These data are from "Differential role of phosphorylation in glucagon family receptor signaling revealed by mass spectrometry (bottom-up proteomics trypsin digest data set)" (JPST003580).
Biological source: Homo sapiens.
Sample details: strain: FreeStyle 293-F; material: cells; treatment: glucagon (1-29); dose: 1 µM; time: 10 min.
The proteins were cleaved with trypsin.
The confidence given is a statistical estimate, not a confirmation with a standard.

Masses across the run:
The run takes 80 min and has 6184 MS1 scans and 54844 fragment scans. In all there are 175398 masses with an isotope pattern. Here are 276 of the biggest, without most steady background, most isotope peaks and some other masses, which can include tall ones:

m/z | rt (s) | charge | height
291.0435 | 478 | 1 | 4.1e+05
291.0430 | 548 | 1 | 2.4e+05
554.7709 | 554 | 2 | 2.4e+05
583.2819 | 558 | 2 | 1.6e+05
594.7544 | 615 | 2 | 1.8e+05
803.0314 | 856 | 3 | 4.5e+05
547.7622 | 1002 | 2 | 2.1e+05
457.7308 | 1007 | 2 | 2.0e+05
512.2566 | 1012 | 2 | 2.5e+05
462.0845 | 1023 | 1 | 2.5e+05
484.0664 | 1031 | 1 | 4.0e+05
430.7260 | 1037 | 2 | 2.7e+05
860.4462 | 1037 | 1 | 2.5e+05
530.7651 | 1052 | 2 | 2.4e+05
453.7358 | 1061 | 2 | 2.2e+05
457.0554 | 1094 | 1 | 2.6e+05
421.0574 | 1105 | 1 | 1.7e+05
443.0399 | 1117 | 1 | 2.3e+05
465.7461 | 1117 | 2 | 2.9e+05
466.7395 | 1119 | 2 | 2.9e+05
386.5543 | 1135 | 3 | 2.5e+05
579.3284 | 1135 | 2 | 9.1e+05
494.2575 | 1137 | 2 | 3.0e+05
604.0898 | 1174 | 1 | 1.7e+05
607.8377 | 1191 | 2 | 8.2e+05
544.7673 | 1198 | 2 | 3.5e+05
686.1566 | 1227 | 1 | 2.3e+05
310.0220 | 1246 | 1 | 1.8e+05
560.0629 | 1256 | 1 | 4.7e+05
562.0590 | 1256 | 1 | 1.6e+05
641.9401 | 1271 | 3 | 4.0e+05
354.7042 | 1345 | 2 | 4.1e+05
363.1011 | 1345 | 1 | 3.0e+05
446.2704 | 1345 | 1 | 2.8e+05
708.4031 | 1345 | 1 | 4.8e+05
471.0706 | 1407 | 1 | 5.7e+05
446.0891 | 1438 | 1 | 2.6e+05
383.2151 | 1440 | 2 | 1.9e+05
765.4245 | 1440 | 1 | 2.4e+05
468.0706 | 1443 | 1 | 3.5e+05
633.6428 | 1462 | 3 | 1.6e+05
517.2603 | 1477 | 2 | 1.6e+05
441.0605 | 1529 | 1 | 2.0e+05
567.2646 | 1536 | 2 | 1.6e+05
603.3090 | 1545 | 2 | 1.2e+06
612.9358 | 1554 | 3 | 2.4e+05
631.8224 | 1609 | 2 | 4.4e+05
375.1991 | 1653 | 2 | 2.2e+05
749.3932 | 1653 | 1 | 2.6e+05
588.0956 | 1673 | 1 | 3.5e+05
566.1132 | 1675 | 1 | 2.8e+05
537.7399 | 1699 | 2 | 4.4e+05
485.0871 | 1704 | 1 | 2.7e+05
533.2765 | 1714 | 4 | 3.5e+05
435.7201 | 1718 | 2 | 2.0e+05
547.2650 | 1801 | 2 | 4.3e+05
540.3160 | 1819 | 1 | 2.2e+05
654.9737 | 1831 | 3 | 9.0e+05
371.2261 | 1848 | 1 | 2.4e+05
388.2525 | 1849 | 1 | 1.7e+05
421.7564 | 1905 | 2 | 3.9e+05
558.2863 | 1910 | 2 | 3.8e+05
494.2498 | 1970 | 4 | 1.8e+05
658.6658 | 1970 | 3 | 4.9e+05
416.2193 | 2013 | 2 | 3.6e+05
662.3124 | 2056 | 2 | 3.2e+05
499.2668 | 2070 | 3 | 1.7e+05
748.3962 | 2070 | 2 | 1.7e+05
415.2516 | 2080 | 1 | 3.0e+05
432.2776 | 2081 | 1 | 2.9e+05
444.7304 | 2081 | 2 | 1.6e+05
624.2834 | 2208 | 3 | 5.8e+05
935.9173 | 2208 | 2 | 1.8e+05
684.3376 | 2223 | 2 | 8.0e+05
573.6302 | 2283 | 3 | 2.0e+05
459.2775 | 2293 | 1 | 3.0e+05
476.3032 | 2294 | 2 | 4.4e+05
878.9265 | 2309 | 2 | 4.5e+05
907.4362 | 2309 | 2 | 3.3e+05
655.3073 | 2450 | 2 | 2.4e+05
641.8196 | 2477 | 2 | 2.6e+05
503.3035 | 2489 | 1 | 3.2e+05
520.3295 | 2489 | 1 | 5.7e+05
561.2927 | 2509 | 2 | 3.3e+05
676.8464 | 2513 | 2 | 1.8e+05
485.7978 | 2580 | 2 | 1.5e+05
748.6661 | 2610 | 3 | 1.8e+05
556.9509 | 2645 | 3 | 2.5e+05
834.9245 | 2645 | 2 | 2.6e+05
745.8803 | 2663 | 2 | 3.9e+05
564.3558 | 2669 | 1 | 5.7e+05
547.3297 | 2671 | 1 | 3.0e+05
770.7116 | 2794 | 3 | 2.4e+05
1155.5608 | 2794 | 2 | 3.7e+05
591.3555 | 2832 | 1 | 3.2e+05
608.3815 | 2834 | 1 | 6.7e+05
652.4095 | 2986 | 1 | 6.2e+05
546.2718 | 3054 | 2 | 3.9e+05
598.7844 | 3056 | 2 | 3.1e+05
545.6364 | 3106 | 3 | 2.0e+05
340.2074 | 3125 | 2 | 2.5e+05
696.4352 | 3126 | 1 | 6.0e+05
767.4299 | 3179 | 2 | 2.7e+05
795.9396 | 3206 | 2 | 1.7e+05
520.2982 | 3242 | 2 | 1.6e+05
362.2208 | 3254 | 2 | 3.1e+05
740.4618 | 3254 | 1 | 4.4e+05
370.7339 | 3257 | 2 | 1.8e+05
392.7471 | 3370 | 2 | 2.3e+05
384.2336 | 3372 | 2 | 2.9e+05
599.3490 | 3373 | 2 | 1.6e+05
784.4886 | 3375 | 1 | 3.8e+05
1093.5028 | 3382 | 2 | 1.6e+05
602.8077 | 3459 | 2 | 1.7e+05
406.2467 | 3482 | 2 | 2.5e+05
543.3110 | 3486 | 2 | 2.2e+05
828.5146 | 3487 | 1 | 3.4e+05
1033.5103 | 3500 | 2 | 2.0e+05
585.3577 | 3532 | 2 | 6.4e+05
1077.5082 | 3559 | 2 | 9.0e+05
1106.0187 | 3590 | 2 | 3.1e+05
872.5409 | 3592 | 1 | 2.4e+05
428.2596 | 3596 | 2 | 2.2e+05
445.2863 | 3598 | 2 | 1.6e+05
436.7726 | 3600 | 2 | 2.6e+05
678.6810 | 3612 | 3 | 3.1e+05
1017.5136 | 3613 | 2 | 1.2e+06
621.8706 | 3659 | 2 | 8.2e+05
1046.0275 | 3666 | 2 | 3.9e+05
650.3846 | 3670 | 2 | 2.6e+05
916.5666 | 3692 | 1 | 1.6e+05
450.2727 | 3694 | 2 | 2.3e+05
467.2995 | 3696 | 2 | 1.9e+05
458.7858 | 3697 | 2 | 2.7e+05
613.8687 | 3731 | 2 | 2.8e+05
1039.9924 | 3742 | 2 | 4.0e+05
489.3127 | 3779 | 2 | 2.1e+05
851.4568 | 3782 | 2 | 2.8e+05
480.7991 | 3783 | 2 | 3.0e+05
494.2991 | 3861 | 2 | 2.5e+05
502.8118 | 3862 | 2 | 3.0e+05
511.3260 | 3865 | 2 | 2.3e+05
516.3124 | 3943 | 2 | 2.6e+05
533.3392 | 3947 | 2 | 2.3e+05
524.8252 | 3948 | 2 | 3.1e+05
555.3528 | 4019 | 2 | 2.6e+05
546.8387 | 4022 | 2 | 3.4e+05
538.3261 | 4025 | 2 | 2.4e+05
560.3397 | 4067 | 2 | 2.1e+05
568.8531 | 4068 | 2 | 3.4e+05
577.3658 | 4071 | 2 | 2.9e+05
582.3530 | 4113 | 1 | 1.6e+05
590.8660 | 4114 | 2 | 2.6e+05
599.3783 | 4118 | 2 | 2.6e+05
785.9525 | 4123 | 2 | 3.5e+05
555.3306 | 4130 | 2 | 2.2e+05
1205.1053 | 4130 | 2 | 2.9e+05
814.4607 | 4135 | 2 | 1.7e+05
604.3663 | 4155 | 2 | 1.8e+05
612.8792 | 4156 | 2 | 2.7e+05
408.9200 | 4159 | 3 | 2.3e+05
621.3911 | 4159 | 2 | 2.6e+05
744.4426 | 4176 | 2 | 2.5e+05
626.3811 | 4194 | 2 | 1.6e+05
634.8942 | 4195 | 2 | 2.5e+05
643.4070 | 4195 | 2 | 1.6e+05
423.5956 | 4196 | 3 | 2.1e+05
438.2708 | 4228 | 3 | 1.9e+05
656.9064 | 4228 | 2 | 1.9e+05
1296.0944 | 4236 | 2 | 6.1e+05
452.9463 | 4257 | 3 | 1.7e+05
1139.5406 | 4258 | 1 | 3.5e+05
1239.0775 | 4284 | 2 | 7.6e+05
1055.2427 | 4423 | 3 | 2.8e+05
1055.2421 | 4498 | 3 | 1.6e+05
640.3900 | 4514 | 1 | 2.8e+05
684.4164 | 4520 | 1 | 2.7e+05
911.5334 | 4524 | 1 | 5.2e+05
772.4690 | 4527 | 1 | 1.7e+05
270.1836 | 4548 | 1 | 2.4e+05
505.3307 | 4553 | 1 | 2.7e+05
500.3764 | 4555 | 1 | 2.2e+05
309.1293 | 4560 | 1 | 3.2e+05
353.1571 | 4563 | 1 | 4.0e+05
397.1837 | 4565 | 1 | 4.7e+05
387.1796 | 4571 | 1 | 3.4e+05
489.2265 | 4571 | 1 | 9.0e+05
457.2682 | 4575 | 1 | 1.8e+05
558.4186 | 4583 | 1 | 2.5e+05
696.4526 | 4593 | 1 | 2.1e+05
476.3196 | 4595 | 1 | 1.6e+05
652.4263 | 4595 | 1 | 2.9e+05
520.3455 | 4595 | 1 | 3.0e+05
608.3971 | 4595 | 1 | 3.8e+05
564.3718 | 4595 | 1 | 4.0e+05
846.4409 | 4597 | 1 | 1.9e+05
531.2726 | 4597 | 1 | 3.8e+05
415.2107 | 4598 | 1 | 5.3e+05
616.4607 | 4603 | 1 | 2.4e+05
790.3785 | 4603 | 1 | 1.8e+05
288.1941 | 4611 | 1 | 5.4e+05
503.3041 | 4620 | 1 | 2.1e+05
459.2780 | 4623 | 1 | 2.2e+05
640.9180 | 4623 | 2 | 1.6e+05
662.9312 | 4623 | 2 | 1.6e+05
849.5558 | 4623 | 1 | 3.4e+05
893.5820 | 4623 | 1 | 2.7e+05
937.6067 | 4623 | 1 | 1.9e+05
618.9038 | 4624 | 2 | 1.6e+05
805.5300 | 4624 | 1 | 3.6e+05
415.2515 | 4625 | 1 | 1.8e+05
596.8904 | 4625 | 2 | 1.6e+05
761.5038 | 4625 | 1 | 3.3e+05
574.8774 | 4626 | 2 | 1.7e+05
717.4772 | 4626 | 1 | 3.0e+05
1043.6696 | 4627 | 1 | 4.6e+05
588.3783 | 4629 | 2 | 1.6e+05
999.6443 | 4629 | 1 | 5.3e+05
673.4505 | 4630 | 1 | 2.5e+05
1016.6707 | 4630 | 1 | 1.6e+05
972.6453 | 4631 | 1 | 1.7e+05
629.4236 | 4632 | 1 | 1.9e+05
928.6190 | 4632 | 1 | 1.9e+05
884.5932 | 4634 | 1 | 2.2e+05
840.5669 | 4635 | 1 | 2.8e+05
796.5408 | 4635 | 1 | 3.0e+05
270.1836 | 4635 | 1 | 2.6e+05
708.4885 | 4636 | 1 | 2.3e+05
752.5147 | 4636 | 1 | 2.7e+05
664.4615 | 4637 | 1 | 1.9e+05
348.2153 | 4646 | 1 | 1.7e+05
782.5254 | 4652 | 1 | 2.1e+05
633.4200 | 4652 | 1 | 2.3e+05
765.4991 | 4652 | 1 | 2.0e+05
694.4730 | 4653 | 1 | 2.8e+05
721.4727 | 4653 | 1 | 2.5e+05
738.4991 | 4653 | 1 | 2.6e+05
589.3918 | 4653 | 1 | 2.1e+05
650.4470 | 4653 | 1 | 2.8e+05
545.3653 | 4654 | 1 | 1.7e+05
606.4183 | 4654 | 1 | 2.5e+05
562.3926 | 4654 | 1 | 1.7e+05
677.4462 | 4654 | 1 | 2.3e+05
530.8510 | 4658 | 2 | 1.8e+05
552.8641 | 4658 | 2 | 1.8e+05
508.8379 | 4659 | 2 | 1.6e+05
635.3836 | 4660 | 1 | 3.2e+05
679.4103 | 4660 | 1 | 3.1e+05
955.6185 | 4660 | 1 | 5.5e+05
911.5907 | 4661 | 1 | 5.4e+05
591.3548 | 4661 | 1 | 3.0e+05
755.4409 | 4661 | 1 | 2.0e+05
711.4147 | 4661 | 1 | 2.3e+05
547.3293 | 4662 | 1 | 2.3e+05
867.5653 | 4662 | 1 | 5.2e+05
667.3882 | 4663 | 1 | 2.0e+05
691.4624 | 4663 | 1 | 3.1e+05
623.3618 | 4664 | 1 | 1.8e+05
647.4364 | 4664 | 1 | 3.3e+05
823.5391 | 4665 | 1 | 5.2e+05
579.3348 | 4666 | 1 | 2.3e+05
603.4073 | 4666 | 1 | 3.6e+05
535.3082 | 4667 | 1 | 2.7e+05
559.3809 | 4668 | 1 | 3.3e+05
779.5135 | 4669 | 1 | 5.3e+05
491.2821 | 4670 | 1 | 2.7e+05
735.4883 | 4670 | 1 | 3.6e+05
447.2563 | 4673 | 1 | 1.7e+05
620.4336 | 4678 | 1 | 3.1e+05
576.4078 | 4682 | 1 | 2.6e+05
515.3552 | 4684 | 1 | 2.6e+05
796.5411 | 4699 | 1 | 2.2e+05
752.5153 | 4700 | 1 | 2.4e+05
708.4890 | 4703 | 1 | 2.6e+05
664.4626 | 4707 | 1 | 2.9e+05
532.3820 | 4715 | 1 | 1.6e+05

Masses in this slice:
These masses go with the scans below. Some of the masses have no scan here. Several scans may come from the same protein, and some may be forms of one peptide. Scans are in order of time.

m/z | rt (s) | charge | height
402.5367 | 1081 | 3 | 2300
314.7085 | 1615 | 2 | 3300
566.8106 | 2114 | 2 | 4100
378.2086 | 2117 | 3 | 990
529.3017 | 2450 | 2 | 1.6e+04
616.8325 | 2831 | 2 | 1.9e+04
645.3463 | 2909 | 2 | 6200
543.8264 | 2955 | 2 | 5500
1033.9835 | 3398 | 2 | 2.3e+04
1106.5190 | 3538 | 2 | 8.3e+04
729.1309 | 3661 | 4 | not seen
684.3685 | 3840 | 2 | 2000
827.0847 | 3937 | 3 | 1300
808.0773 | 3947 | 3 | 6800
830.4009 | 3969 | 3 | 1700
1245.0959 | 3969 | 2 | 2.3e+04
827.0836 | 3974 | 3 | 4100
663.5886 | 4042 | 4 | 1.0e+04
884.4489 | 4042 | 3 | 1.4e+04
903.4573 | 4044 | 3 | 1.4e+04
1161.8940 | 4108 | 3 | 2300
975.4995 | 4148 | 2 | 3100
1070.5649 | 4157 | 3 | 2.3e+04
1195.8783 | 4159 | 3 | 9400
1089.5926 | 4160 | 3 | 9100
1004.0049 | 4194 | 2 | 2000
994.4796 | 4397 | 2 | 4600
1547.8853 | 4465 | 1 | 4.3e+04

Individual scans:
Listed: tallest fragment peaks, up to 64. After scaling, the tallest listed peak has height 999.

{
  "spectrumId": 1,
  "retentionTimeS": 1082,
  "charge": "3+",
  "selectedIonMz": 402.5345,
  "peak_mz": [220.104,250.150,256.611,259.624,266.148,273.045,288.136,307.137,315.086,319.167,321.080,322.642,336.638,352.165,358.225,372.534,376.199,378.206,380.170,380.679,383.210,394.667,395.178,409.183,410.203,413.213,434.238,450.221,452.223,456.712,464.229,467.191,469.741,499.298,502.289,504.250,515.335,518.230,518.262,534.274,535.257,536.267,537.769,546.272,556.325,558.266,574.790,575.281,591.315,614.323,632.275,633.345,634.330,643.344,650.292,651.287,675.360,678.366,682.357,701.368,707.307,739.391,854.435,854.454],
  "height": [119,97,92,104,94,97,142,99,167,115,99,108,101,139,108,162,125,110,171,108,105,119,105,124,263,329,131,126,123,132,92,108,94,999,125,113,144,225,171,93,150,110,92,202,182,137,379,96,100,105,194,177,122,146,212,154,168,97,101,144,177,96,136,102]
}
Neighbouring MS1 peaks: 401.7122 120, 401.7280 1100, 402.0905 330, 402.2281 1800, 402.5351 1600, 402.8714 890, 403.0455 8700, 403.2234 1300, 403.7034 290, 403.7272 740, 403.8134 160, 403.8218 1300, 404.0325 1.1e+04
Fragment ions: y5+ 518.230, y5++ 259.624, y10++ 546.272, y11++ +G 574.790, y9-NH3++ 464.229, y10-NH3++ 537.769
Possible sequences:
- GGFRGGRGGGD[+57.0215]R (less likely, 25%)
Source protein: RNA-binding protein FUS (FUS, P35637), if the peptide is right

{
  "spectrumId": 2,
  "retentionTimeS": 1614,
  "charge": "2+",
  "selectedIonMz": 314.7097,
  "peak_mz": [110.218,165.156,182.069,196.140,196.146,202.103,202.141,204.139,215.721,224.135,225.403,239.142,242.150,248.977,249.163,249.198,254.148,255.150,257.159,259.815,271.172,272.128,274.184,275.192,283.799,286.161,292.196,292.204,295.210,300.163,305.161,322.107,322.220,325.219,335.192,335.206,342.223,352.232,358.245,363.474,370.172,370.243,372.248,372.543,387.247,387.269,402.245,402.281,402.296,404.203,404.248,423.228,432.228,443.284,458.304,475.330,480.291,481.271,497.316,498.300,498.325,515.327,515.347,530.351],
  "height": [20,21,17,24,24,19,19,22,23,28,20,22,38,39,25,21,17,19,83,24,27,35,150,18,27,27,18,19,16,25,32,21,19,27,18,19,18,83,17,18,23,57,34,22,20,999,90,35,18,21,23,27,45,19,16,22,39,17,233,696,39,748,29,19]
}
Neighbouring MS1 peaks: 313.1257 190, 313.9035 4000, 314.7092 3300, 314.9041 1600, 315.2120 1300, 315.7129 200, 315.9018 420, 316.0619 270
Fragment ions: nothing assigned
Possible sequences: unidentified

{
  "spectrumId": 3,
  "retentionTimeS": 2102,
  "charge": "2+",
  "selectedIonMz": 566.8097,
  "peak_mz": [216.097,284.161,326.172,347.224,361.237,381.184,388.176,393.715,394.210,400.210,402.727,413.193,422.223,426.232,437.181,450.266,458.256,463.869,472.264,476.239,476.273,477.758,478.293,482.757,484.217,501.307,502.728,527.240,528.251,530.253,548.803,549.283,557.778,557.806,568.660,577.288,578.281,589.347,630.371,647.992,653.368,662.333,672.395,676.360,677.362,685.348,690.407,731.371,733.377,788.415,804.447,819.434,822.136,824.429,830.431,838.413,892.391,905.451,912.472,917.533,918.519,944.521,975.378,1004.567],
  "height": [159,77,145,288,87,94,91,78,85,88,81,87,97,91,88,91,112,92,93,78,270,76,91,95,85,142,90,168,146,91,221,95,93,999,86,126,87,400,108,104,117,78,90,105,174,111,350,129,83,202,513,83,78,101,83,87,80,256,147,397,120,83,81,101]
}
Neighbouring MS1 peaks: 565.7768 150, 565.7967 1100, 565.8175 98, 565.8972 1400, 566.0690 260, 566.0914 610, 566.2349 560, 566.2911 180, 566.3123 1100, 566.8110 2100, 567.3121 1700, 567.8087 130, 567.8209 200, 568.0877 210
Fragment ions: y3+ +SLK 347.224, y4+ +E 476.273, y5+ +I 589.347, y6+ +T 690.407, y7+ +N 804.447, y7++ 402.727, y8+ +I 917.533, y9+ +S 1004.567, b2+ +QS 216.097, y4-H2O+ 458.256, y6-H2O+ 672.395, y7-H2O++ 393.715, y7-NH3++ 394.210, y8-H2O++ 450.266, b5-NH3+ 527.240, parent-H2O++ 557.806
Possible sequences:
- QSINTIESLK (almost certain, 99%)
Source protein: Exocyst complex component 3 (EXOC3, O60645)

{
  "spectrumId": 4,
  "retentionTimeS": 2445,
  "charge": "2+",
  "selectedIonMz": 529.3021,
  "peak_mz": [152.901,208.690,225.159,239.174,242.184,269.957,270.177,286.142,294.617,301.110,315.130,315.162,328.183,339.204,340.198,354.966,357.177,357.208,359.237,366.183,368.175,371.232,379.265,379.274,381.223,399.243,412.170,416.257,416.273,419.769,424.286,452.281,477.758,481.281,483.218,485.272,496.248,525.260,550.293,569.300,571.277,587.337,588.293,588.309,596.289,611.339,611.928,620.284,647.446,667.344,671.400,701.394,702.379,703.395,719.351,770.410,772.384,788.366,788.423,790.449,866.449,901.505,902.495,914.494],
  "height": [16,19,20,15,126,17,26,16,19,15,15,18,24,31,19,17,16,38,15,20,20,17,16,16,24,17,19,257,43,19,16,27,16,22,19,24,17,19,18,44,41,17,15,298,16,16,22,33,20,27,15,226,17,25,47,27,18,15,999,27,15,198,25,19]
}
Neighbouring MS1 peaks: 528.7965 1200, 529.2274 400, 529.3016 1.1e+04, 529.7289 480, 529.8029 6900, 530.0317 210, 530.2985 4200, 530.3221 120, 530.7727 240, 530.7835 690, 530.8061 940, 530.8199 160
Fragment ions: y6+ 788.423, y7+ +L 901.505, b3+ +GVL 270.177, b7+ 770.410, b6-H2O+ 596.289, b8-NH3+ 866.449, a3+ 242.184
Possible sequences:
- GVLTDQRIR (about even, 60%)
Source protein: Dynein regulatory complex protein 11 (IQCA1, Q86XH1), if the peptide is right

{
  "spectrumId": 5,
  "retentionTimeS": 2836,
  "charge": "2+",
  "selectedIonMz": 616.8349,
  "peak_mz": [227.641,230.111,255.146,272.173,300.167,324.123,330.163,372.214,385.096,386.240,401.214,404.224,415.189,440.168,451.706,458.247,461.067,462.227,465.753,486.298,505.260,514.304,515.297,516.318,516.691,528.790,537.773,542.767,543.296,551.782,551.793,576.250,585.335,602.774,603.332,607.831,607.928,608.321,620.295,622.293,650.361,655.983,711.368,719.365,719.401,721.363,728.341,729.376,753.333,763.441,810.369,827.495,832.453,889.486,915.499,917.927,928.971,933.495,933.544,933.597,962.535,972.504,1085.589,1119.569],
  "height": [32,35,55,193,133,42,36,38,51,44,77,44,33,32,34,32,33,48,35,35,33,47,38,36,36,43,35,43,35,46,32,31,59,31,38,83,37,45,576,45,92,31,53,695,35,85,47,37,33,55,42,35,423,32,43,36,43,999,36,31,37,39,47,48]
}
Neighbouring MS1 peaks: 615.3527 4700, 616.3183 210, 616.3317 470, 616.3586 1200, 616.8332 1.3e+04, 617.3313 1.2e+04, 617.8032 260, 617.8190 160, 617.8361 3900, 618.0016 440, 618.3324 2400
Fragment ions: y3+ +QTR 404.224, y5+ +SE 620.295, y6+ +V 719.365, y7+ +L 832.453, y8+ +T 933.495, y9+ +W 1119.569, b2+ +LW 300.167, b3+ +T 401.214, b4+ +L 514.304, y8-H2O+ 915.499, y8-H2O++ 458.247, y9-NH3++ 551.782, a2+ 272.173, parent-H2O++ 607.831, parent-NH3++ 608.321, internal-QT 230.111
Possible sequences:
- LWTLVSEQTR (almost certain, 99%)
Source protein: Large ribosomal subunit protein uL15 (RPL27A, P46776)

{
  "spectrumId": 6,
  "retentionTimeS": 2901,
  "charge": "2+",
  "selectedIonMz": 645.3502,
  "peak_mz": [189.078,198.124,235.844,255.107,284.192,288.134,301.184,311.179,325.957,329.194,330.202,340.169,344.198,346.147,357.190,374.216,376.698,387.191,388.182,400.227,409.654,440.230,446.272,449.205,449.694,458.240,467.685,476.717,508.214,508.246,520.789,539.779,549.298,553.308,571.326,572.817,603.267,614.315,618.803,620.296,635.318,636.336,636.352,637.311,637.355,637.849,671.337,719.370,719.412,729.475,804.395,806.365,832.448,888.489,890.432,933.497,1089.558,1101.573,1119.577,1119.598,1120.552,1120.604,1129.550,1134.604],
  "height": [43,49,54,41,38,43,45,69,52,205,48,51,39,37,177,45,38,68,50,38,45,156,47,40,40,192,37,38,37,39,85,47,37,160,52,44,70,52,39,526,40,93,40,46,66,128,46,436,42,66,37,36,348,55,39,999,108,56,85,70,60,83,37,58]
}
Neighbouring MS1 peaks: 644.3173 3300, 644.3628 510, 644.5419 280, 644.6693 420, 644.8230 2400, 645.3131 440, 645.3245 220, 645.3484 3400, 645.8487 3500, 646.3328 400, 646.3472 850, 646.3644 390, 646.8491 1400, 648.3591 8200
Against scan 5, this peptide measures about 57.03 Da heavier. Shared peaks include that scan's y5+, y6+, y7+, y8+ and y9+. Moved by the same mass: scan 5's b2+ to 357.190, b3+ to 458.240, b4+ to 571.326.
Fragment ions: y5+ 620.296, y6+ +V 719.370, y7+ +L 832.448, y8+ +T 933.497, y9+ +W 1119.577, b2+ +[+57.0215]-LW 357.190, b3+ +T 458.240, b4+ +L 571.326, y5-NH3+ 603.267, y9-H2O+ 1101.573, b3-H2O+ 440.230, b4-H2O+ 553.308, a2+ 329.194, parent-H2O++ 636.336, internal-WT 288.134
Possible sequences:
- [+57.0215]-LWTLVSEQTR (highly likely, 85%)
Source protein: Large ribosomal subunit protein uL15 (RPL27A, P46776)

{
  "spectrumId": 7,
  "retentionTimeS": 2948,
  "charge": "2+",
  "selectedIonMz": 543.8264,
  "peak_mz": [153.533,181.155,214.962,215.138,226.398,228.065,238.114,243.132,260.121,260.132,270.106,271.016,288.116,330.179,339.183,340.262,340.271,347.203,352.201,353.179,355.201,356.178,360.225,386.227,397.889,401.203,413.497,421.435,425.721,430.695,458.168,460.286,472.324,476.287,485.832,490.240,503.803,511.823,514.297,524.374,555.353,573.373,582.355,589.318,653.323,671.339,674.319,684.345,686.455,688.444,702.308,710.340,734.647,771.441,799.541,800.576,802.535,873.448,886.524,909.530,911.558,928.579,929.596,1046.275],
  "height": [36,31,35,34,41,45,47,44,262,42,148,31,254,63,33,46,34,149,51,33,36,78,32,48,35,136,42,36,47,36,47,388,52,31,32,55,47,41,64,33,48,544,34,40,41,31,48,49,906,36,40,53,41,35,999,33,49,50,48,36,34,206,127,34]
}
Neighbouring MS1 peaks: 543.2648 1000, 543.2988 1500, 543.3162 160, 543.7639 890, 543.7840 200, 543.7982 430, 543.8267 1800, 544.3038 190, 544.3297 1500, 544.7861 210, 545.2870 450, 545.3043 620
Fragment ions: y3+ +ATR 347.203, y4+ +L 460.286, y5+ +I 573.373, y6+ +I 686.455, y7+ +I 799.541, y8+ +E 928.579, b2+ +[+57.0215]-TE 288.116, b3+ +I 401.203, y3-NH3+ 330.179, y5-H2O+ 555.353, y8-NH3+ 911.558, b2-H2O+ 270.106, a2+ 260.121, internal-EI-CO 215.138, internal-EI 243.132, internal-III 340.262
Possible sequences:
- [+57.0215]-TEIIILATR (highly likely, 85%)
Source protein: Small ribosomal subunit protein uS3 (RPS3, P23396)

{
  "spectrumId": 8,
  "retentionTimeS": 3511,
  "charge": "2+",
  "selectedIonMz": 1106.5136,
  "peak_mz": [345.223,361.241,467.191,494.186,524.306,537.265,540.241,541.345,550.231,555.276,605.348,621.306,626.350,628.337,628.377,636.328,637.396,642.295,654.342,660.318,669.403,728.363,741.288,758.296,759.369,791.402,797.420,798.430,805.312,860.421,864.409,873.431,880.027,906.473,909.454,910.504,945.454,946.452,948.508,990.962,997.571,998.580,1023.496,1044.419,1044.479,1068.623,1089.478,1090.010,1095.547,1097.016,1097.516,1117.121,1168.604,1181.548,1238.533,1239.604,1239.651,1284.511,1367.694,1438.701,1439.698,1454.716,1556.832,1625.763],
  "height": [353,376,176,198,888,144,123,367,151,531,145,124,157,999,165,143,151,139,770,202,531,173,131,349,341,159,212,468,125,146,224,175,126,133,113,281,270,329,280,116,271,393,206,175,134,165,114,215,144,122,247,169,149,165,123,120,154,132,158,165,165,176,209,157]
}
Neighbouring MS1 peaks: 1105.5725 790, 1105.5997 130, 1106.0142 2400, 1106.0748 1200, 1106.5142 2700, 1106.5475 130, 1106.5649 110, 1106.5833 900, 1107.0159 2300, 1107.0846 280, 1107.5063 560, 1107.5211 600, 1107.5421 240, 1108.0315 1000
Fragment ions: y3+ +LTK 361.241, y4+ +Y 524.306, y5+ +L 637.396, y6+ +C[+57.0215] 797.420, y7+ +L 910.504, y9+ +Q[+0.9840]E 1168.604, y11+ +QA 1367.694, y12+ +S 1454.716, y15++ +TGD 864.409, b7+ 758.296, b10+ +SQA 1044.419, b4-H2O+ 467.191, b12-H2O+ 1284.511, parent-H2O++ 1097.516
Possible sequences:
- SFSYTGDSQAQ[+0.9840]ELC[+57.0215]LYLTK (highly likely, 90%)
Source protein: Gamma-tubulin complex component 2 (TUBGCP2, Q9BSJ2)

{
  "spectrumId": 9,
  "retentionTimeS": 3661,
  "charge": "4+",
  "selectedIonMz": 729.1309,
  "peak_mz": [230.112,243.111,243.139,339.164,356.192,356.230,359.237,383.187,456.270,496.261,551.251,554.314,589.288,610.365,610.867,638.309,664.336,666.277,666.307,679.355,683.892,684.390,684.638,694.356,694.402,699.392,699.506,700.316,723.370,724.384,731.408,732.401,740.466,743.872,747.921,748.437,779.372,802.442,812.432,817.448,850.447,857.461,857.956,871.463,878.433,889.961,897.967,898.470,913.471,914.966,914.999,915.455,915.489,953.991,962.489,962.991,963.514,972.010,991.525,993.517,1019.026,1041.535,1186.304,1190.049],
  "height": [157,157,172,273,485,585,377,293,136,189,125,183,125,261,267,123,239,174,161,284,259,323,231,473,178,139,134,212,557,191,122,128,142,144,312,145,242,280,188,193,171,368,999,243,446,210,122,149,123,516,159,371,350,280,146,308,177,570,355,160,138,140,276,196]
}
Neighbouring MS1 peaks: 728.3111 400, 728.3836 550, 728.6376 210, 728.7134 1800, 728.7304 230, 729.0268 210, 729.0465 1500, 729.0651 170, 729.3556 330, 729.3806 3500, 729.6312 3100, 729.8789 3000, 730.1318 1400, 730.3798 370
Fragment ions: nothing assigned
Possible sequences: no confident match

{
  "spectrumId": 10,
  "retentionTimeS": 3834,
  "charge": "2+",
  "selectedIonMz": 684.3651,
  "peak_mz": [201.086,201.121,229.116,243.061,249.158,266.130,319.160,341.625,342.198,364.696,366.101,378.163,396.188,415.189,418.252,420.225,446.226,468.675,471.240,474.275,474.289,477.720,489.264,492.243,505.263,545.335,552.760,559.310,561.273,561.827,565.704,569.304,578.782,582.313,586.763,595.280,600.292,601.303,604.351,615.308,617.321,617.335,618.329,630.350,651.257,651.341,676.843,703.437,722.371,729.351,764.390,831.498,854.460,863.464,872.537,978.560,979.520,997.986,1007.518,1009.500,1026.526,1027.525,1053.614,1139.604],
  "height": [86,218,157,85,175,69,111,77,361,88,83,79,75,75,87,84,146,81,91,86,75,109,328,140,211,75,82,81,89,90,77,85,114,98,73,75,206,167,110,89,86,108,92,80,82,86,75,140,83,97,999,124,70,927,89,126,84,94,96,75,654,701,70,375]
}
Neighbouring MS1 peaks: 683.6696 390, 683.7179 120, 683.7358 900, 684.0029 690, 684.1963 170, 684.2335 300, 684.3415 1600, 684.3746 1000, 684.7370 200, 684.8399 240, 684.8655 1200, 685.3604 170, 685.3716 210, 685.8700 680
Fragment ions: y3+ +DGK 319.160, y5+ +GI 489.264, y6+ +Q 617.321, y7+ +F 764.390, y8+ +V 863.464, y9+ +Y 1026.526, y10+ +L 1139.604, b2+ +DI 229.116, b3+ +L 342.198, b4+ +Y 505.263, y6-NH3+ 600.292, y9-NH3+ 1009.500, y11-NH3++ 618.329, a2+ 201.121, y9+ iso1 1027.525
Possible sequences:
- DILYVFQGIDGK (almost certain, 99%)
Source protein: Gamma-tubulin complex component 3 (TUBGCP3, Q96CW5)

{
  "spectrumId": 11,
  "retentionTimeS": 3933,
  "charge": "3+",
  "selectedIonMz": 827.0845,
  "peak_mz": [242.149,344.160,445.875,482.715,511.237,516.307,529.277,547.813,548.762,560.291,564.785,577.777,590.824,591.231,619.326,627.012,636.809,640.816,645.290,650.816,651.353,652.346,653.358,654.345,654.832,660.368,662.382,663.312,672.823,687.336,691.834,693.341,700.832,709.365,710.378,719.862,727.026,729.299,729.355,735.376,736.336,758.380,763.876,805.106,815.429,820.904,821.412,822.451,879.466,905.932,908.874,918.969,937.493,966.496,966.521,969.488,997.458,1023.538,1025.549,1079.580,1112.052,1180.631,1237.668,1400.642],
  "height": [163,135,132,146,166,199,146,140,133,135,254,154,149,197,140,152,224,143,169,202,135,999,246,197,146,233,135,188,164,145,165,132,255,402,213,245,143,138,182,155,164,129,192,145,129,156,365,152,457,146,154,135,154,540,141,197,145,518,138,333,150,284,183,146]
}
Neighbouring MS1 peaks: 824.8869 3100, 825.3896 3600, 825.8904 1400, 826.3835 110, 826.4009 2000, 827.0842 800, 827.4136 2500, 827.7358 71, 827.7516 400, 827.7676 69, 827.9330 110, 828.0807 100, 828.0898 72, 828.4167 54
Fragment ions: y6+ 652.346, y8+ +NL 879.466, y9+ +S 966.496, y10+ +I 1079.580, y11+ +T 1180.631, y11++ 590.824, b2+ +LQ 242.149, b12+ 1400.642, b12++ 700.832, b5-NH3+ 645.290, b12-H2O++ 691.834, b16-NH3++ 905.932, parent-NH3+++ 821.412
Possible sequences:
- LQPH[+57.0215]EFQGGTFTISNLGMFGIK (less likely, 25%)
- LQPHE[+57.0215]FQGGTFTISNLGMFGIK (less likely, 5%)
Source protein: Dihydrolipoyllysine-residue acetyltransferase component of pyruvate dehydrogenase complex, mitochondrial (DLAT, P10515), if the peptide is right

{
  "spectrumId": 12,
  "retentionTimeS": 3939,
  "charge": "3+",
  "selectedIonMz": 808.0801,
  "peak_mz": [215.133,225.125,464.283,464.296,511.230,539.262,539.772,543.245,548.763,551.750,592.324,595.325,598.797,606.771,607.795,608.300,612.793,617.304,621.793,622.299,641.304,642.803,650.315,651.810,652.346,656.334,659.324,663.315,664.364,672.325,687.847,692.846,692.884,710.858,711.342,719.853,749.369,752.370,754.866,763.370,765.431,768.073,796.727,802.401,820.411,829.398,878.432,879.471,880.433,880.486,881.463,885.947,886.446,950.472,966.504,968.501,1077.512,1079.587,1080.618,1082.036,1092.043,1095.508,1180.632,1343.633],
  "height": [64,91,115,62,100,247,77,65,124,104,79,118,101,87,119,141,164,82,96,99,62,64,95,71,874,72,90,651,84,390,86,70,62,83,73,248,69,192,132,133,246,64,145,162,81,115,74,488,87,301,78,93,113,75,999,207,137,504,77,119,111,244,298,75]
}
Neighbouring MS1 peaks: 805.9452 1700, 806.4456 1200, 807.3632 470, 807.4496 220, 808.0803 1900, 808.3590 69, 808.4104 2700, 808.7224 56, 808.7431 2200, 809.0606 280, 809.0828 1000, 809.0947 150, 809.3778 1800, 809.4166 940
Fragment ions: y4+ 464.283, y5+ +M 595.325, y6+ +G 652.346, y7+ +L 765.431, y8+ +N 879.471, y9+ +S 966.504, y10+ +I 1079.587, y11+ +T 1180.632, y12++ +F 664.364, b6+ 752.370, b7+ +Q 880.433, b10+ +GGT 1095.508, b11++ +F 621.793, b12+ +T 1343.633, b12++ 672.325, b15++ +ISN 829.398, b16++ +L 885.947, b2-NH3+ 225.125, b10-H2O+ 1077.512, b10-H2O++ 539.262, b11-H2O++ 612.793, b12-H2O++ 663.315, b13-H2O++ 719.853, b14-H2O++ 763.370, parent-NH3+++ 802.401, internal-PHEF 511.230, b11++ iso1 622.299, b16++ iso1 886.446
Possible sequences:
- LQPHEFQGGTFTISNLGMFGIK (almost certain, 99%)
Source protein: Dihydrolipoyllysine-residue acetyltransferase component of pyruvate dehydrogenase complex, mitochondrial (DLAT, P10515)

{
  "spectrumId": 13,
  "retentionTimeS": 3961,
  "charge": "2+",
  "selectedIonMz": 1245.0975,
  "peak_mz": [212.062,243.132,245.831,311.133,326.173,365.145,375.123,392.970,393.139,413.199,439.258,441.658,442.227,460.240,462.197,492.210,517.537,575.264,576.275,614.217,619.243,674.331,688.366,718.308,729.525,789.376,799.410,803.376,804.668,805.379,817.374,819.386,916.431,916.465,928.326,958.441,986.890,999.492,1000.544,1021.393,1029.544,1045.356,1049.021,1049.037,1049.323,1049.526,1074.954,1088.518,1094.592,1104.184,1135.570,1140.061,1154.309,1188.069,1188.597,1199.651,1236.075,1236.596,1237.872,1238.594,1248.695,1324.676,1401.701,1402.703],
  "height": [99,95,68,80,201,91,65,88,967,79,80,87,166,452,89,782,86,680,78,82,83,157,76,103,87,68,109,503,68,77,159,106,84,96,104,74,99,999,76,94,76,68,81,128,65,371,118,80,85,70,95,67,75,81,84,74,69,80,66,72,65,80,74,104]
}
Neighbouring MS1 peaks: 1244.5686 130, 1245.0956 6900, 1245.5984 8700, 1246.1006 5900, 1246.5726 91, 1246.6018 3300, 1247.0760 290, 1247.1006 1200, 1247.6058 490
Fragment ions: y4+ 460.240, y5+ +D 575.264, y6+ +V 674.331, y7+ +E 803.376, y8+ +I 916.465, y9+ +I 1029.544, y12+ +DQE 1401.701, y18++ 999.492, y19++ +V 1049.037, b3+ +DNY 393.139, b4+ +V 492.210, b6+ +PE 718.308, b7+ +V 817.374, b10+ +SAL 1088.518, y4-H2O+ 442.227, b3-H2O+ 375.123, a3+ 365.145, a7+ 789.376, parent-H2O++ 1236.075, parent-NH3++ 1236.596, internal-EI 243.132, internal-VPE 326.173, y12+ iso1 1402.703
Possible sequences:
- DNYVPEVSALDQEIIEVDPDTK (almost certain, 99%)
Source protein: Small ribosomal subunit protein eS17 (RPS17, P08708)

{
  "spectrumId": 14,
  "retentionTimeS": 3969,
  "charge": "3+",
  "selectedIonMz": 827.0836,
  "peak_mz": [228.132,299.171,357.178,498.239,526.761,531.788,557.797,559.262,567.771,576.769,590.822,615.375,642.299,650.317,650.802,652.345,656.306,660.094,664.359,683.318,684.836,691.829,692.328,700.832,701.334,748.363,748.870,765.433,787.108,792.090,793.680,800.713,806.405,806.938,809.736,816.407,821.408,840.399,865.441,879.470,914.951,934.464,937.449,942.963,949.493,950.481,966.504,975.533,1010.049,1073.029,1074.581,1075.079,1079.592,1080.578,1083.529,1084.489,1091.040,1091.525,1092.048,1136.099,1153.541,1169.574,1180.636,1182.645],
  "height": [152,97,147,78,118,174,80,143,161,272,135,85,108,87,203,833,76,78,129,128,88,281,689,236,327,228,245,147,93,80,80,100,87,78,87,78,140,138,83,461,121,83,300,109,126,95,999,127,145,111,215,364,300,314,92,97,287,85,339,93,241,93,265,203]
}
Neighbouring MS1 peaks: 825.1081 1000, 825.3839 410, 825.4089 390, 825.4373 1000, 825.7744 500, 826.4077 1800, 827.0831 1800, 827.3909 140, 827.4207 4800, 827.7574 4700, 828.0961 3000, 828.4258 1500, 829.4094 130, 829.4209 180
Fragment ions: y6+ 652.345, y7+ +L 765.433, y8+ +N 879.470, y9+ +S 966.504, y10+ +I 1079.592, y11+ +T 1180.636, y11++ 590.822, y12++ +F 664.359, y20++ 1091.040, b2+ +[+57.0215]-LQ 299.171, b7+ 937.449, b10++ +GGT 576.769, b11++ +F 650.317, b12++ +T 700.832, b17++ 942.963, y10-NH3++ 531.788, b10-H2O++ 567.771, b12-H2O++ 691.829, b12-NH3++ 692.328, b13-H2O++ 748.363, b13-NH3++ 748.870, parent-NH3+++ 821.408, internal-NL 228.132, b12++ iso1 701.334
Possible sequences:
- [+57.0215]-LQPHEFQGGTFTISNLGMFGIK (less likely, 25%)
Source protein: Dihydrolipoyllysine-residue acetyltransferase component of pyruvate dehydrogenase complex, mitochondrial (DLAT, P10515), if the peptide is right

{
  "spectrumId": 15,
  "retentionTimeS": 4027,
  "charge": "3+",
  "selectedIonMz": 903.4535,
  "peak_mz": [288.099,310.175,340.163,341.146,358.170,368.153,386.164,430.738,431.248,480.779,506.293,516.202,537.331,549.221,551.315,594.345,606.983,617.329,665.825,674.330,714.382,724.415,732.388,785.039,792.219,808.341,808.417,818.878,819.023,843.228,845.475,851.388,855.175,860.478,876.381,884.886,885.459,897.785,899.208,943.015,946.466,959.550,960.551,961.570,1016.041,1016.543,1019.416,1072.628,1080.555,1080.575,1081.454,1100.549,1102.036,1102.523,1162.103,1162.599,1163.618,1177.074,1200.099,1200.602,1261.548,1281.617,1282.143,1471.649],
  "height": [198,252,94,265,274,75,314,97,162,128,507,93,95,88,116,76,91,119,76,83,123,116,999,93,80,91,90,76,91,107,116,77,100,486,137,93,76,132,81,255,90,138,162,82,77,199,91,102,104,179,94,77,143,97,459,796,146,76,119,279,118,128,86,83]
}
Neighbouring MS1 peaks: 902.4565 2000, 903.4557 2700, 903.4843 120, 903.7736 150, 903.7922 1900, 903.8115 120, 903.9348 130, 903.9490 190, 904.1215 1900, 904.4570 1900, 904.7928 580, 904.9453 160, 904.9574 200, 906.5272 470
Fragment ions: y2+ +YK 310.175, y4+ +PV 506.293, y6+ +PE 732.388, y7+ +K 860.478, y7++ 430.738, y8+ +V 959.550, y9+ +L 1072.628, y10++ +D 594.345, y12++ +FL 724.415, y14++ +LE 845.475, y16++ +FH[+57.0215] 1016.041, y17++ +E 1080.575, y18++ +Y 1162.103, b4+ 386.164, b5+ +Y 549.221, b8+ +EFH[+57.0215] 1019.416, b10+ +LE 1261.548, b13++ +FLD 818.878, b18++ 1102.036, b20++ +PV 1200.099, b21++ +Y 1281.617, y5-H2O+ 617.329, y6-H2O+ 714.382, b4-H2O+ 368.153, a4+ 358.170, parent-NH3+++ 897.785, y8+ iso1 960.551, y18++ iso1 1162.599, b20++ iso1 1200.602
Possible sequences:
- GDNVYEFH[+57.0215]LEFLDLVKPEPVYK (more likely than not, 70%)
Source protein: Very-long-chain (3R)-3-hydroxyacyl-CoA dehydratase 3 (HACD3, Q9P035), if the peptide is right

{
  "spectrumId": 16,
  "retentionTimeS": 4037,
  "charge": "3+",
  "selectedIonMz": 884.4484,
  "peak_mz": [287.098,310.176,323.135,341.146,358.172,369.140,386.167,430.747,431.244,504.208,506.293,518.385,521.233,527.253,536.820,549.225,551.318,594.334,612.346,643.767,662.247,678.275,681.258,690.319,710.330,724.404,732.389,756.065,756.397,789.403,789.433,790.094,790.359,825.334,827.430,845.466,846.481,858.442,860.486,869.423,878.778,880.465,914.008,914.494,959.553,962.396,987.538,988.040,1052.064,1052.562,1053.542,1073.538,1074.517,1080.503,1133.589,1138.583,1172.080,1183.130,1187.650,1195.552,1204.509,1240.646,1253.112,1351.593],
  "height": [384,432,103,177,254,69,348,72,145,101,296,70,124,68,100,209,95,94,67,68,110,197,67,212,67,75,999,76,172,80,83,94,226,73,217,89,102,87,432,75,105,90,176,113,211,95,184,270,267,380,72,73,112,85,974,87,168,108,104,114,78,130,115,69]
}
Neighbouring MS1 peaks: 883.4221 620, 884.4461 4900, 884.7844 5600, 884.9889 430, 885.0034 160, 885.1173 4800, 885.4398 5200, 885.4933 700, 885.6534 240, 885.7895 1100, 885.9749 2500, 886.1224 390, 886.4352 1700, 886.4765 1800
Fragment ions: y2+ +YK 310.176, y4+ +PV 506.293, y6+ +PE 732.389, y7+ +K 860.486, y7++ 430.747, y8+ +V 959.553, y9++ +L 536.820, y10+ +D 1187.650, y10++ 594.334, y12++ +FL 724.404, y14++ +LE 845.466, y15++ +H 914.008, y16++ +F 987.538, y17++ +E 1052.064, y18++ +Y 1133.589, y19++ +V 1183.130, b3+ +GDN 287.098, b4+ +V 386.167, b5+ +Y 549.225, b6+ +E 678.275, b7+ +F 825.334, b8+ +H 962.396, b10+ +LE 1204.509, b11+ +F 1351.593, b13++ +LD 790.359, b18++ 1073.538, b21++ +PVY 1253.112, b4-NH3+ 369.140, a4+ 358.172, a5+ 521.233, parent-NH3+++ 878.778, y16++ iso1 988.040, y17++ iso1 1052.562
Possible sequences:
- GDNVYEFHLEFLDLVKPEPVYK (almost certain, 99%)
Source protein: Very-long-chain (3R)-3-hydroxyacyl-CoA dehydratase 3 (HACD3, Q9P035)

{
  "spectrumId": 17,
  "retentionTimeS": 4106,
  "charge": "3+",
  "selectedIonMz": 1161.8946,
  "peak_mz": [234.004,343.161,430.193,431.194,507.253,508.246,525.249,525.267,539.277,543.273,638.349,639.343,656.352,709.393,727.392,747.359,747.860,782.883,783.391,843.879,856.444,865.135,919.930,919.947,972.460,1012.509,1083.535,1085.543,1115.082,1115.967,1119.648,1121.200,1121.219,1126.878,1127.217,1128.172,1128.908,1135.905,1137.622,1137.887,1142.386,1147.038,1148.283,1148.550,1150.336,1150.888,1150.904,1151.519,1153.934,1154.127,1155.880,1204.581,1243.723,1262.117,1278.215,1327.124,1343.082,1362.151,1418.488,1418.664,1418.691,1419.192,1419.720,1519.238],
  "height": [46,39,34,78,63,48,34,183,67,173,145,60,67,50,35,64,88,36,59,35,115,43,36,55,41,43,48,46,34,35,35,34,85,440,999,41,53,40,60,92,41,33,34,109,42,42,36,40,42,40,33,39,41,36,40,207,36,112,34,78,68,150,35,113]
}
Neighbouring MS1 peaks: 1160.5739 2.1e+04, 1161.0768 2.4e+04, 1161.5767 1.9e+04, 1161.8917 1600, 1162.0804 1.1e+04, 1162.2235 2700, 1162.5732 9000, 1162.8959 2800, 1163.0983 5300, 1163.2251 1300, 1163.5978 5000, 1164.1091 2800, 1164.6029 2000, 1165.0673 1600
Fragment ions: y6+ 783.391, b3+ +ENV 343.161, b4+ +S 430.193, b5+ +I 543.273, b6+ +L 656.352, b7+ +A 727.392, b8+ +E 856.444, y17-NH3++ 919.930, y29-NH3++ 1519.238, b5-H2O+ 525.267, b6-H2O+ 638.349, b6-NH3+ 639.343, b7-H2O+ 709.393, parent-H2O+++ 1155.880
Possible sequences:
- ENVSILAEDLEGSLASSVAGPNSESMIFE[+57.0215]TTTK (less likely, 30%)
Source protein: Nuclear pore complex protein Nup133 (NUP133, Q8WUM0), if the peptide is right

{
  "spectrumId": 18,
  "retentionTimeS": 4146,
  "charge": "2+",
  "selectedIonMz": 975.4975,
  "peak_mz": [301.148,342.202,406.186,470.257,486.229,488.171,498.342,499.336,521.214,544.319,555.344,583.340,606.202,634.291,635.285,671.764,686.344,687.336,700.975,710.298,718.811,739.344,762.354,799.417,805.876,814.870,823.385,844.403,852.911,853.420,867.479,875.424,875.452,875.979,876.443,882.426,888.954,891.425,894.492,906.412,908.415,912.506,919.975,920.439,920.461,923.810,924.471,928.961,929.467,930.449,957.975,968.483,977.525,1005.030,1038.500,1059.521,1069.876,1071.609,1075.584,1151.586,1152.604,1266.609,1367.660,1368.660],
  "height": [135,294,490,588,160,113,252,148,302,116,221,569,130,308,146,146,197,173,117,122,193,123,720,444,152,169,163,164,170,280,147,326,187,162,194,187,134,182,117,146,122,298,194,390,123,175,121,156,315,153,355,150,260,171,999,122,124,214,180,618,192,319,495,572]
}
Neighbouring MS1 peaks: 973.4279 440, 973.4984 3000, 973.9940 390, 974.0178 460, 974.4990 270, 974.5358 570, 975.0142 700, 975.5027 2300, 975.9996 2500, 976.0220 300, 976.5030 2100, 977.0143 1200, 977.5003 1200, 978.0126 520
Fragment ions: y3+ +C[+57.0215]AR 406.186, y4+ +D 521.214, y5+ +L 634.291, y6+ +Q 762.354, y8+ +YL 1038.500, y9+ +I 1151.586, y10+ +D 1266.609, y11+ +T 1367.660, b3+ +LLD 342.202, b4+ +Q 470.257, b5+ +L 583.340, b7+ +TD 799.417, b8+ +I 912.506, y14-H2O++ 853.420, b8-H2O+ 894.492, y11+ iso1 1368.660
Possible sequences:
- LLDQLTDIYLQLDC[+57.0215]AR (almost certain, 99%)
Source protein: Ubiquitin conjugation factor E4 B (UBE4B, O95155)

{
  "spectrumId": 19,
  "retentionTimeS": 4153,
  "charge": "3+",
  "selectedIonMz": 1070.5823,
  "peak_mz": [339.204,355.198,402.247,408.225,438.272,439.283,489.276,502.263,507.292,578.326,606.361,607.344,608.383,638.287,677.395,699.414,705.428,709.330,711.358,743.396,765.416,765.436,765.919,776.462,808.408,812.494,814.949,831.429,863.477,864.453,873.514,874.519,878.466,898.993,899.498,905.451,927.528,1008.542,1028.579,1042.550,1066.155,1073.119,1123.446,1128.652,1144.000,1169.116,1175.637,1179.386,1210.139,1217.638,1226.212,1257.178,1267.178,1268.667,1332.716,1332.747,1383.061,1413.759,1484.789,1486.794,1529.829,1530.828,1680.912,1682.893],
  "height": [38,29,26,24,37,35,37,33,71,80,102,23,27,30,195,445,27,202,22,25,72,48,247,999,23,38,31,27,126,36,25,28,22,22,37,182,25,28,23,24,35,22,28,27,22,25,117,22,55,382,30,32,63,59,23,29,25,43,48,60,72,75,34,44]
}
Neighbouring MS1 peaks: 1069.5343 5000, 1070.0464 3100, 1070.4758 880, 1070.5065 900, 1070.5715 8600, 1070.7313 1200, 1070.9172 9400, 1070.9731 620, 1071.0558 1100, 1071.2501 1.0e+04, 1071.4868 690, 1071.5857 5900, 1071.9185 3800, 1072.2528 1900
Fragment ions: y3+ +NIR 402.247, y4+ +S 489.276, y6+ +PI 699.414, y7+ +I 812.494, y8+ +D 927.528, y9+ +T 1028.579, y10+ +F 1175.637, y14+ 1529.829, y14++ 765.416, y15++ +V 814.949, y16++ +P 863.477, y17++ +A 898.993, y23++ 1169.116, y24++ +P 1217.638, y25++ +V 1267.178, b4+ 339.204, b6+ +PA 507.292, b7+ +A 578.326, b8+ +V 677.395, b9+ +V 776.462, b10+ +P 873.514, b13+ +PTG 1128.652, b16+ +PGM 1413.759, b17+ +A 1484.789, b19+ +PV 1680.912, internal-VPTG 355.198, internal-PAPAA 408.225, internal-PAAVV 438.272, internal-PTGVF 502.263, b10+ iso1 874.519, y17++ iso1 899.498, y14+ iso1 1530.828
Possible sequences:
- VAPAPAAVVPPTGPGMAPVPTGVFTDIPISNIR (almost certain, 99%)
Source protein: Dihydrolipoyllysine-residue acetyltransferase component of pyruvate dehydrogenase complex, mitochondrial (DLAT, P10515)

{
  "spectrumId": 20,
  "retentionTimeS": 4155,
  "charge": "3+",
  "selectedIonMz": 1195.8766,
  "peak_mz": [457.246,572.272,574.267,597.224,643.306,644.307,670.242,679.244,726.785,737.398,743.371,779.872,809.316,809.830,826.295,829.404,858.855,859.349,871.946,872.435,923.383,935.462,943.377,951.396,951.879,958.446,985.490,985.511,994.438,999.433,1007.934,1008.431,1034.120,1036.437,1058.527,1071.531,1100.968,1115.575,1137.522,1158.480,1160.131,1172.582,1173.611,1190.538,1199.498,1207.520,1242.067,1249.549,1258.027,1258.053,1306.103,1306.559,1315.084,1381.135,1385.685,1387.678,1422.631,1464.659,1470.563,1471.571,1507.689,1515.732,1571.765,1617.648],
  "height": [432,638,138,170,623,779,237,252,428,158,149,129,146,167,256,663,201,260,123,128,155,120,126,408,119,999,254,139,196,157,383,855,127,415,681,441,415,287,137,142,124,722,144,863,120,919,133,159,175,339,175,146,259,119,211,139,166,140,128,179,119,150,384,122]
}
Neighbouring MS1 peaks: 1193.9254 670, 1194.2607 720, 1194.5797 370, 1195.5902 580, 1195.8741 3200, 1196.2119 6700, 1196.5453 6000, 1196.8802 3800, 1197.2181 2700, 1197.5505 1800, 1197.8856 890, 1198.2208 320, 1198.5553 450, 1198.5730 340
Fragment ions: y3+ +YFK 457.246, y4+ +D 572.272, y5+ +A 643.306, y7+ +SV 829.404, y8+ +E 958.446, y9+ +I 1071.531, y10+ +T 1172.582, y12+ +NV 1385.685, y14+ +GE 1571.765, y17++ +QGL 935.462, y19++ +FV 1058.527, b5+ 597.224, b7+ +DN 826.295, b12++ 679.244, b13+ +I 1470.563, b14+ +F 1617.648, b14++ 809.316, b15++ +V 858.855, b17++ +QG 951.396, b18++ +L 1007.934, b19++ +G 1036.437, b20++ +E 1100.968, b22++ +NV 1207.520, b23++ +T 1258.053, b26++ +IES 1422.631, b28++ +VA 1507.689, b12-H2O++ 670.242, b13-H2O++ 726.785, b18-NH3++ 999.433, b23-NH3++ 1249.549, b15++ iso1 859.349, b18++ iso1 1008.431, b13+ iso1 1471.571
Possible sequences:
- HDSEQDNSDNNTIFVQGLGENVTIESVADYFK (almost certain, 99%)
Source protein: RNA-binding protein FUS (FUS, P35637)

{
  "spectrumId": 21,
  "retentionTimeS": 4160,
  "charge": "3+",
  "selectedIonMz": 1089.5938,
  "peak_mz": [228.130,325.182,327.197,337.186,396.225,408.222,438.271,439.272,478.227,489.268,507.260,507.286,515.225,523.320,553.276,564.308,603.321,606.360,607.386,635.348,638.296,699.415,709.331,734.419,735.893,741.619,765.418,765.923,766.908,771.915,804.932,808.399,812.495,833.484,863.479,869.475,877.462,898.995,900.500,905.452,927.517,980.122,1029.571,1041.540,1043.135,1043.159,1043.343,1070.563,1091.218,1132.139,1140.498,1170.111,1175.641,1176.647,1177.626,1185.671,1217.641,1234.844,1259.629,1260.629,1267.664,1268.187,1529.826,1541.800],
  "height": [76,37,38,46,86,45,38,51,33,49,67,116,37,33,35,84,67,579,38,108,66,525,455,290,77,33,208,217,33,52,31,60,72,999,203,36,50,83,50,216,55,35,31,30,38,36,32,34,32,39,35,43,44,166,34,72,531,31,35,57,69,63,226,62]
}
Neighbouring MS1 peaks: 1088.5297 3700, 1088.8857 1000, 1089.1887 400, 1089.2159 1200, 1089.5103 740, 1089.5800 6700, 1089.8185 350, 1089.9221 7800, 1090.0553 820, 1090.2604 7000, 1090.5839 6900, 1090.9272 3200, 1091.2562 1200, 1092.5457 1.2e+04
Compared with scan 19, the neutral mass is about 57.03 Da heavier. The peaks in common include that scan's y7+, y8+, y10+, y14+, y14++, y16++, y17++ and y24++. Shifted by that mass: scan 19's b7+ to 635.348, b8+ to 734.419, b9+ to 833.484, b13+ to 1185.671, b17+ to 1541.800.
Fragment ions: y4+ 489.268, y6+ +PI 699.415, y7+ +I 812.495, y8+ +D 927.517, y10+ +FT 1175.641, y14+ 1529.826, y14++ 765.418, y16++ +PV 863.479, y17++ +A 898.995, y20++ +PGM 1041.540, y24++ 1217.641, b2+ +[+57.0215]-VA 228.130, b3+ +P 325.182, b4+ +A 396.225, b6+ +PA 564.308, b7+ +A 635.348, b8+ +V 734.419, b9+ +V 833.484, b13+ 1185.671, b17+ 1541.800, internal-APAP 337.186, internal-PAPAA 408.222, internal-PAAVV 438.271, internal-PGMAPV 553.276, y14++ iso1 765.923
Possible sequences:
- [+57.0215]-VAPAPAAVVPPTGPGMAPVPTGVFTDIPISNIR (more likely than not, 70%)
Source protein: Dihydrolipoyllysine-residue acetyltransferase component of pyruvate dehydrogenase complex, mitochondrial (DLAT, P10515), if the peptide is right

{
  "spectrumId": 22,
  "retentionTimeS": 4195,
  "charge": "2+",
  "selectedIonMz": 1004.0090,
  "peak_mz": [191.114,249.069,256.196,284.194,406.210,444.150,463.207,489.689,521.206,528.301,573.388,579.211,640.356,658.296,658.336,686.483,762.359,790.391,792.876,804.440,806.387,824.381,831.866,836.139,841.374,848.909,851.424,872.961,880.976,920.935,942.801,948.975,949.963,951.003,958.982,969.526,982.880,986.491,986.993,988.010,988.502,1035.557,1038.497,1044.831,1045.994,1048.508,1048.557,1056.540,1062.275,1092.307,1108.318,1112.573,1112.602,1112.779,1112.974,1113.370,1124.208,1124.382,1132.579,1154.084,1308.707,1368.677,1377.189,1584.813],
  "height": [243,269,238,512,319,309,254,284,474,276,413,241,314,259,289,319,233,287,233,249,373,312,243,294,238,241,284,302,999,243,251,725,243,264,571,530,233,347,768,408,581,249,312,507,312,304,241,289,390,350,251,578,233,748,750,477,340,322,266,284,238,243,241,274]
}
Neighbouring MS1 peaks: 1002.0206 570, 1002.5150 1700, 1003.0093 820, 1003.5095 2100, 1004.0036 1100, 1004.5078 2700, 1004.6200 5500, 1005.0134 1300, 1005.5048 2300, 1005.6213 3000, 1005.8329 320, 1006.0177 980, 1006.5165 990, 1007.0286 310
Fragment ions: y4+ 521.206, y6+ +QL 762.359, y8+ +YL 1038.497, b2+ +[+57.0215]-LL 284.194, b5+ +DQL 640.356, b8+ +TDI 969.526, b9+ +Y 1132.579, b13-NH3+ 1584.813, a2+ 256.196
Possible sequences:
- [+57.0215]-LLDQLTDIYLQLDC[+57.0215]AR (less likely, 35%)
Source protein: Ubiquitin conjugation factor E4 B (UBE4B, O95155), if the peptide is right

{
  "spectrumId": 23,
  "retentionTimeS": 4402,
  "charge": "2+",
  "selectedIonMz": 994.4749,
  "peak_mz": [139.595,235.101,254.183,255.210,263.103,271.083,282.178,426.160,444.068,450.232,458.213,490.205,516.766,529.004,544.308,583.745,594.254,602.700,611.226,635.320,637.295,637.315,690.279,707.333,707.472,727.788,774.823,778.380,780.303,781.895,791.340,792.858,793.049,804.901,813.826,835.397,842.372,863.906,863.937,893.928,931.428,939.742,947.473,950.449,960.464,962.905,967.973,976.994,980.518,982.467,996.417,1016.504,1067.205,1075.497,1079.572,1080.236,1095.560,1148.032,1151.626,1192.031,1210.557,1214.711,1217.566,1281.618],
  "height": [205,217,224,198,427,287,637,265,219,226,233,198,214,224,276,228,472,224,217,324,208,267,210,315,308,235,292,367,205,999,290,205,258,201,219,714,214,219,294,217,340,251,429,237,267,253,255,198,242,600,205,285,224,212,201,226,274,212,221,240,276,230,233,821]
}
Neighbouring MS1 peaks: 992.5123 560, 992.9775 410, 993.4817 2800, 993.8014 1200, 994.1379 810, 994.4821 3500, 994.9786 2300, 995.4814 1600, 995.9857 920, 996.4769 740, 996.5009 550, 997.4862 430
Fragment ions: y5+ 635.320, y7+ +AE 835.397, y8+ +F 982.467, y9+ +L 1095.560, y10+ +D 1210.557, y11+ +A 1281.618, y14++ +PAI 781.895, b2+ +DF 263.103, b3+ +Y 426.160, b5+ +PA 594.254, b6+ +I 707.333, b7+ +A 778.380
Possible sequences:
- DFYPAIADLFAESLQC[+57.0215]K (almost certain, 99%)
Source protein: Endoplasmic reticulum protein SC65 (P3H4, Q92791)

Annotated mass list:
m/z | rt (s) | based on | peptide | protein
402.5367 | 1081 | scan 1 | GGFRGGRGGGD[+57.0215]R (only a guess) | FUS, if the peptide is right
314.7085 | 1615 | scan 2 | not assigned | -
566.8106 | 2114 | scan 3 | QSINTIESLK | EXOC3
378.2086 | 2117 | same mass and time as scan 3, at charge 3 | QSINTIESLK | EXOC3
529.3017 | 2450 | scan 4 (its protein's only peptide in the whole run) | GVLTDQRIR (uncertain) | IQCA1, if the peptide is right (rests on one peptide)
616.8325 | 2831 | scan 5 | LWTLVSEQTR | RPL27A
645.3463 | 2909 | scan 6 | [+57.0215]-LWTLVSEQTR | RPL27A
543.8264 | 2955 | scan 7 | [+57.0215]-TEIIILATR | RPS3
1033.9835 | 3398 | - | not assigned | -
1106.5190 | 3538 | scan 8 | SFSYTGDSQAQ[+0.9840]ELC[+57.0215]LYLTK | TUBGCP2
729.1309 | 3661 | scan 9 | not assigned | -
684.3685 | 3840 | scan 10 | DILYVFQGIDGK | TUBGCP3
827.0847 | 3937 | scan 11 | LQPH[+57.0215]EFQGGTFTISNLGMFGIK (only a guess) | DLAT, if the peptide is right
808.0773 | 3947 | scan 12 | LQPHEFQGGTFTISNLGMFGIK | DLAT
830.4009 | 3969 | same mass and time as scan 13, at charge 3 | DNYVPEVSALDQEIIEVDPDTK | RPS17
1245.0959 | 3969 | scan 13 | DNYVPEVSALDQEIIEVDPDTK | RPS17
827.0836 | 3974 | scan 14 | [+57.0215]-LQPHEFQGGTFTISNLGMFGIK (only a guess) | DLAT, if the peptide is right
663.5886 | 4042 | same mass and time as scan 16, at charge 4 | GDNVYEFHLEFLDLVKPEPVYK | HACD3
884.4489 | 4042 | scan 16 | GDNVYEFHLEFLDLVKPEPVYK | HACD3
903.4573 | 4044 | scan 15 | GDNVYEFH[+57.0215]LEFLDLVKPEPVYK (uncertain) | HACD3, if the peptide is right
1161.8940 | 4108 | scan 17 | ENVSILAEDLEGSLASSVAGPNSESMIFE[+57.0215]TTTK (only a guess) | NUP133, if the peptide is right
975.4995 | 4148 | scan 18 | LLDQLTDIYLQLDC[+57.0215]AR | UBE4B
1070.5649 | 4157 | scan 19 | VAPAPAAVVPPTGPGMAPVPTGVFTDIPISNIR | DLAT
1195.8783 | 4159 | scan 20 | HDSEQDNSDNNTIFVQGLGENVTIESVADYFK | FUS
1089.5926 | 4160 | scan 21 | [+57.0215]-VAPAPAAVVPPTGPGMAPVPTGVFTDIPISNIR (uncertain) | DLAT, if the peptide is right
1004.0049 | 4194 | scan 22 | [+57.0215]-LLDQLTDIYLQLDC[+57.0215]AR (only a guess) | UBE4B, if the peptide is right
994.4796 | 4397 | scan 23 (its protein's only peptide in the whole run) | DFYPAIADLFAESLQC[+57.0215]K | P3H4 (rests on one peptide)
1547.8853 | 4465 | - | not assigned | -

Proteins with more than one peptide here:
- Scans 12 and 19: 2 peptides of Dihydrolipoyllysine-residue acetyltransferase component of pyruvate dehydrogenase complex, mitochondrial (DLAT, P10515). These scans cover residues 397-429 and 553-574 of its 647 residues. Scans 11, 14 and 21 may belong here too.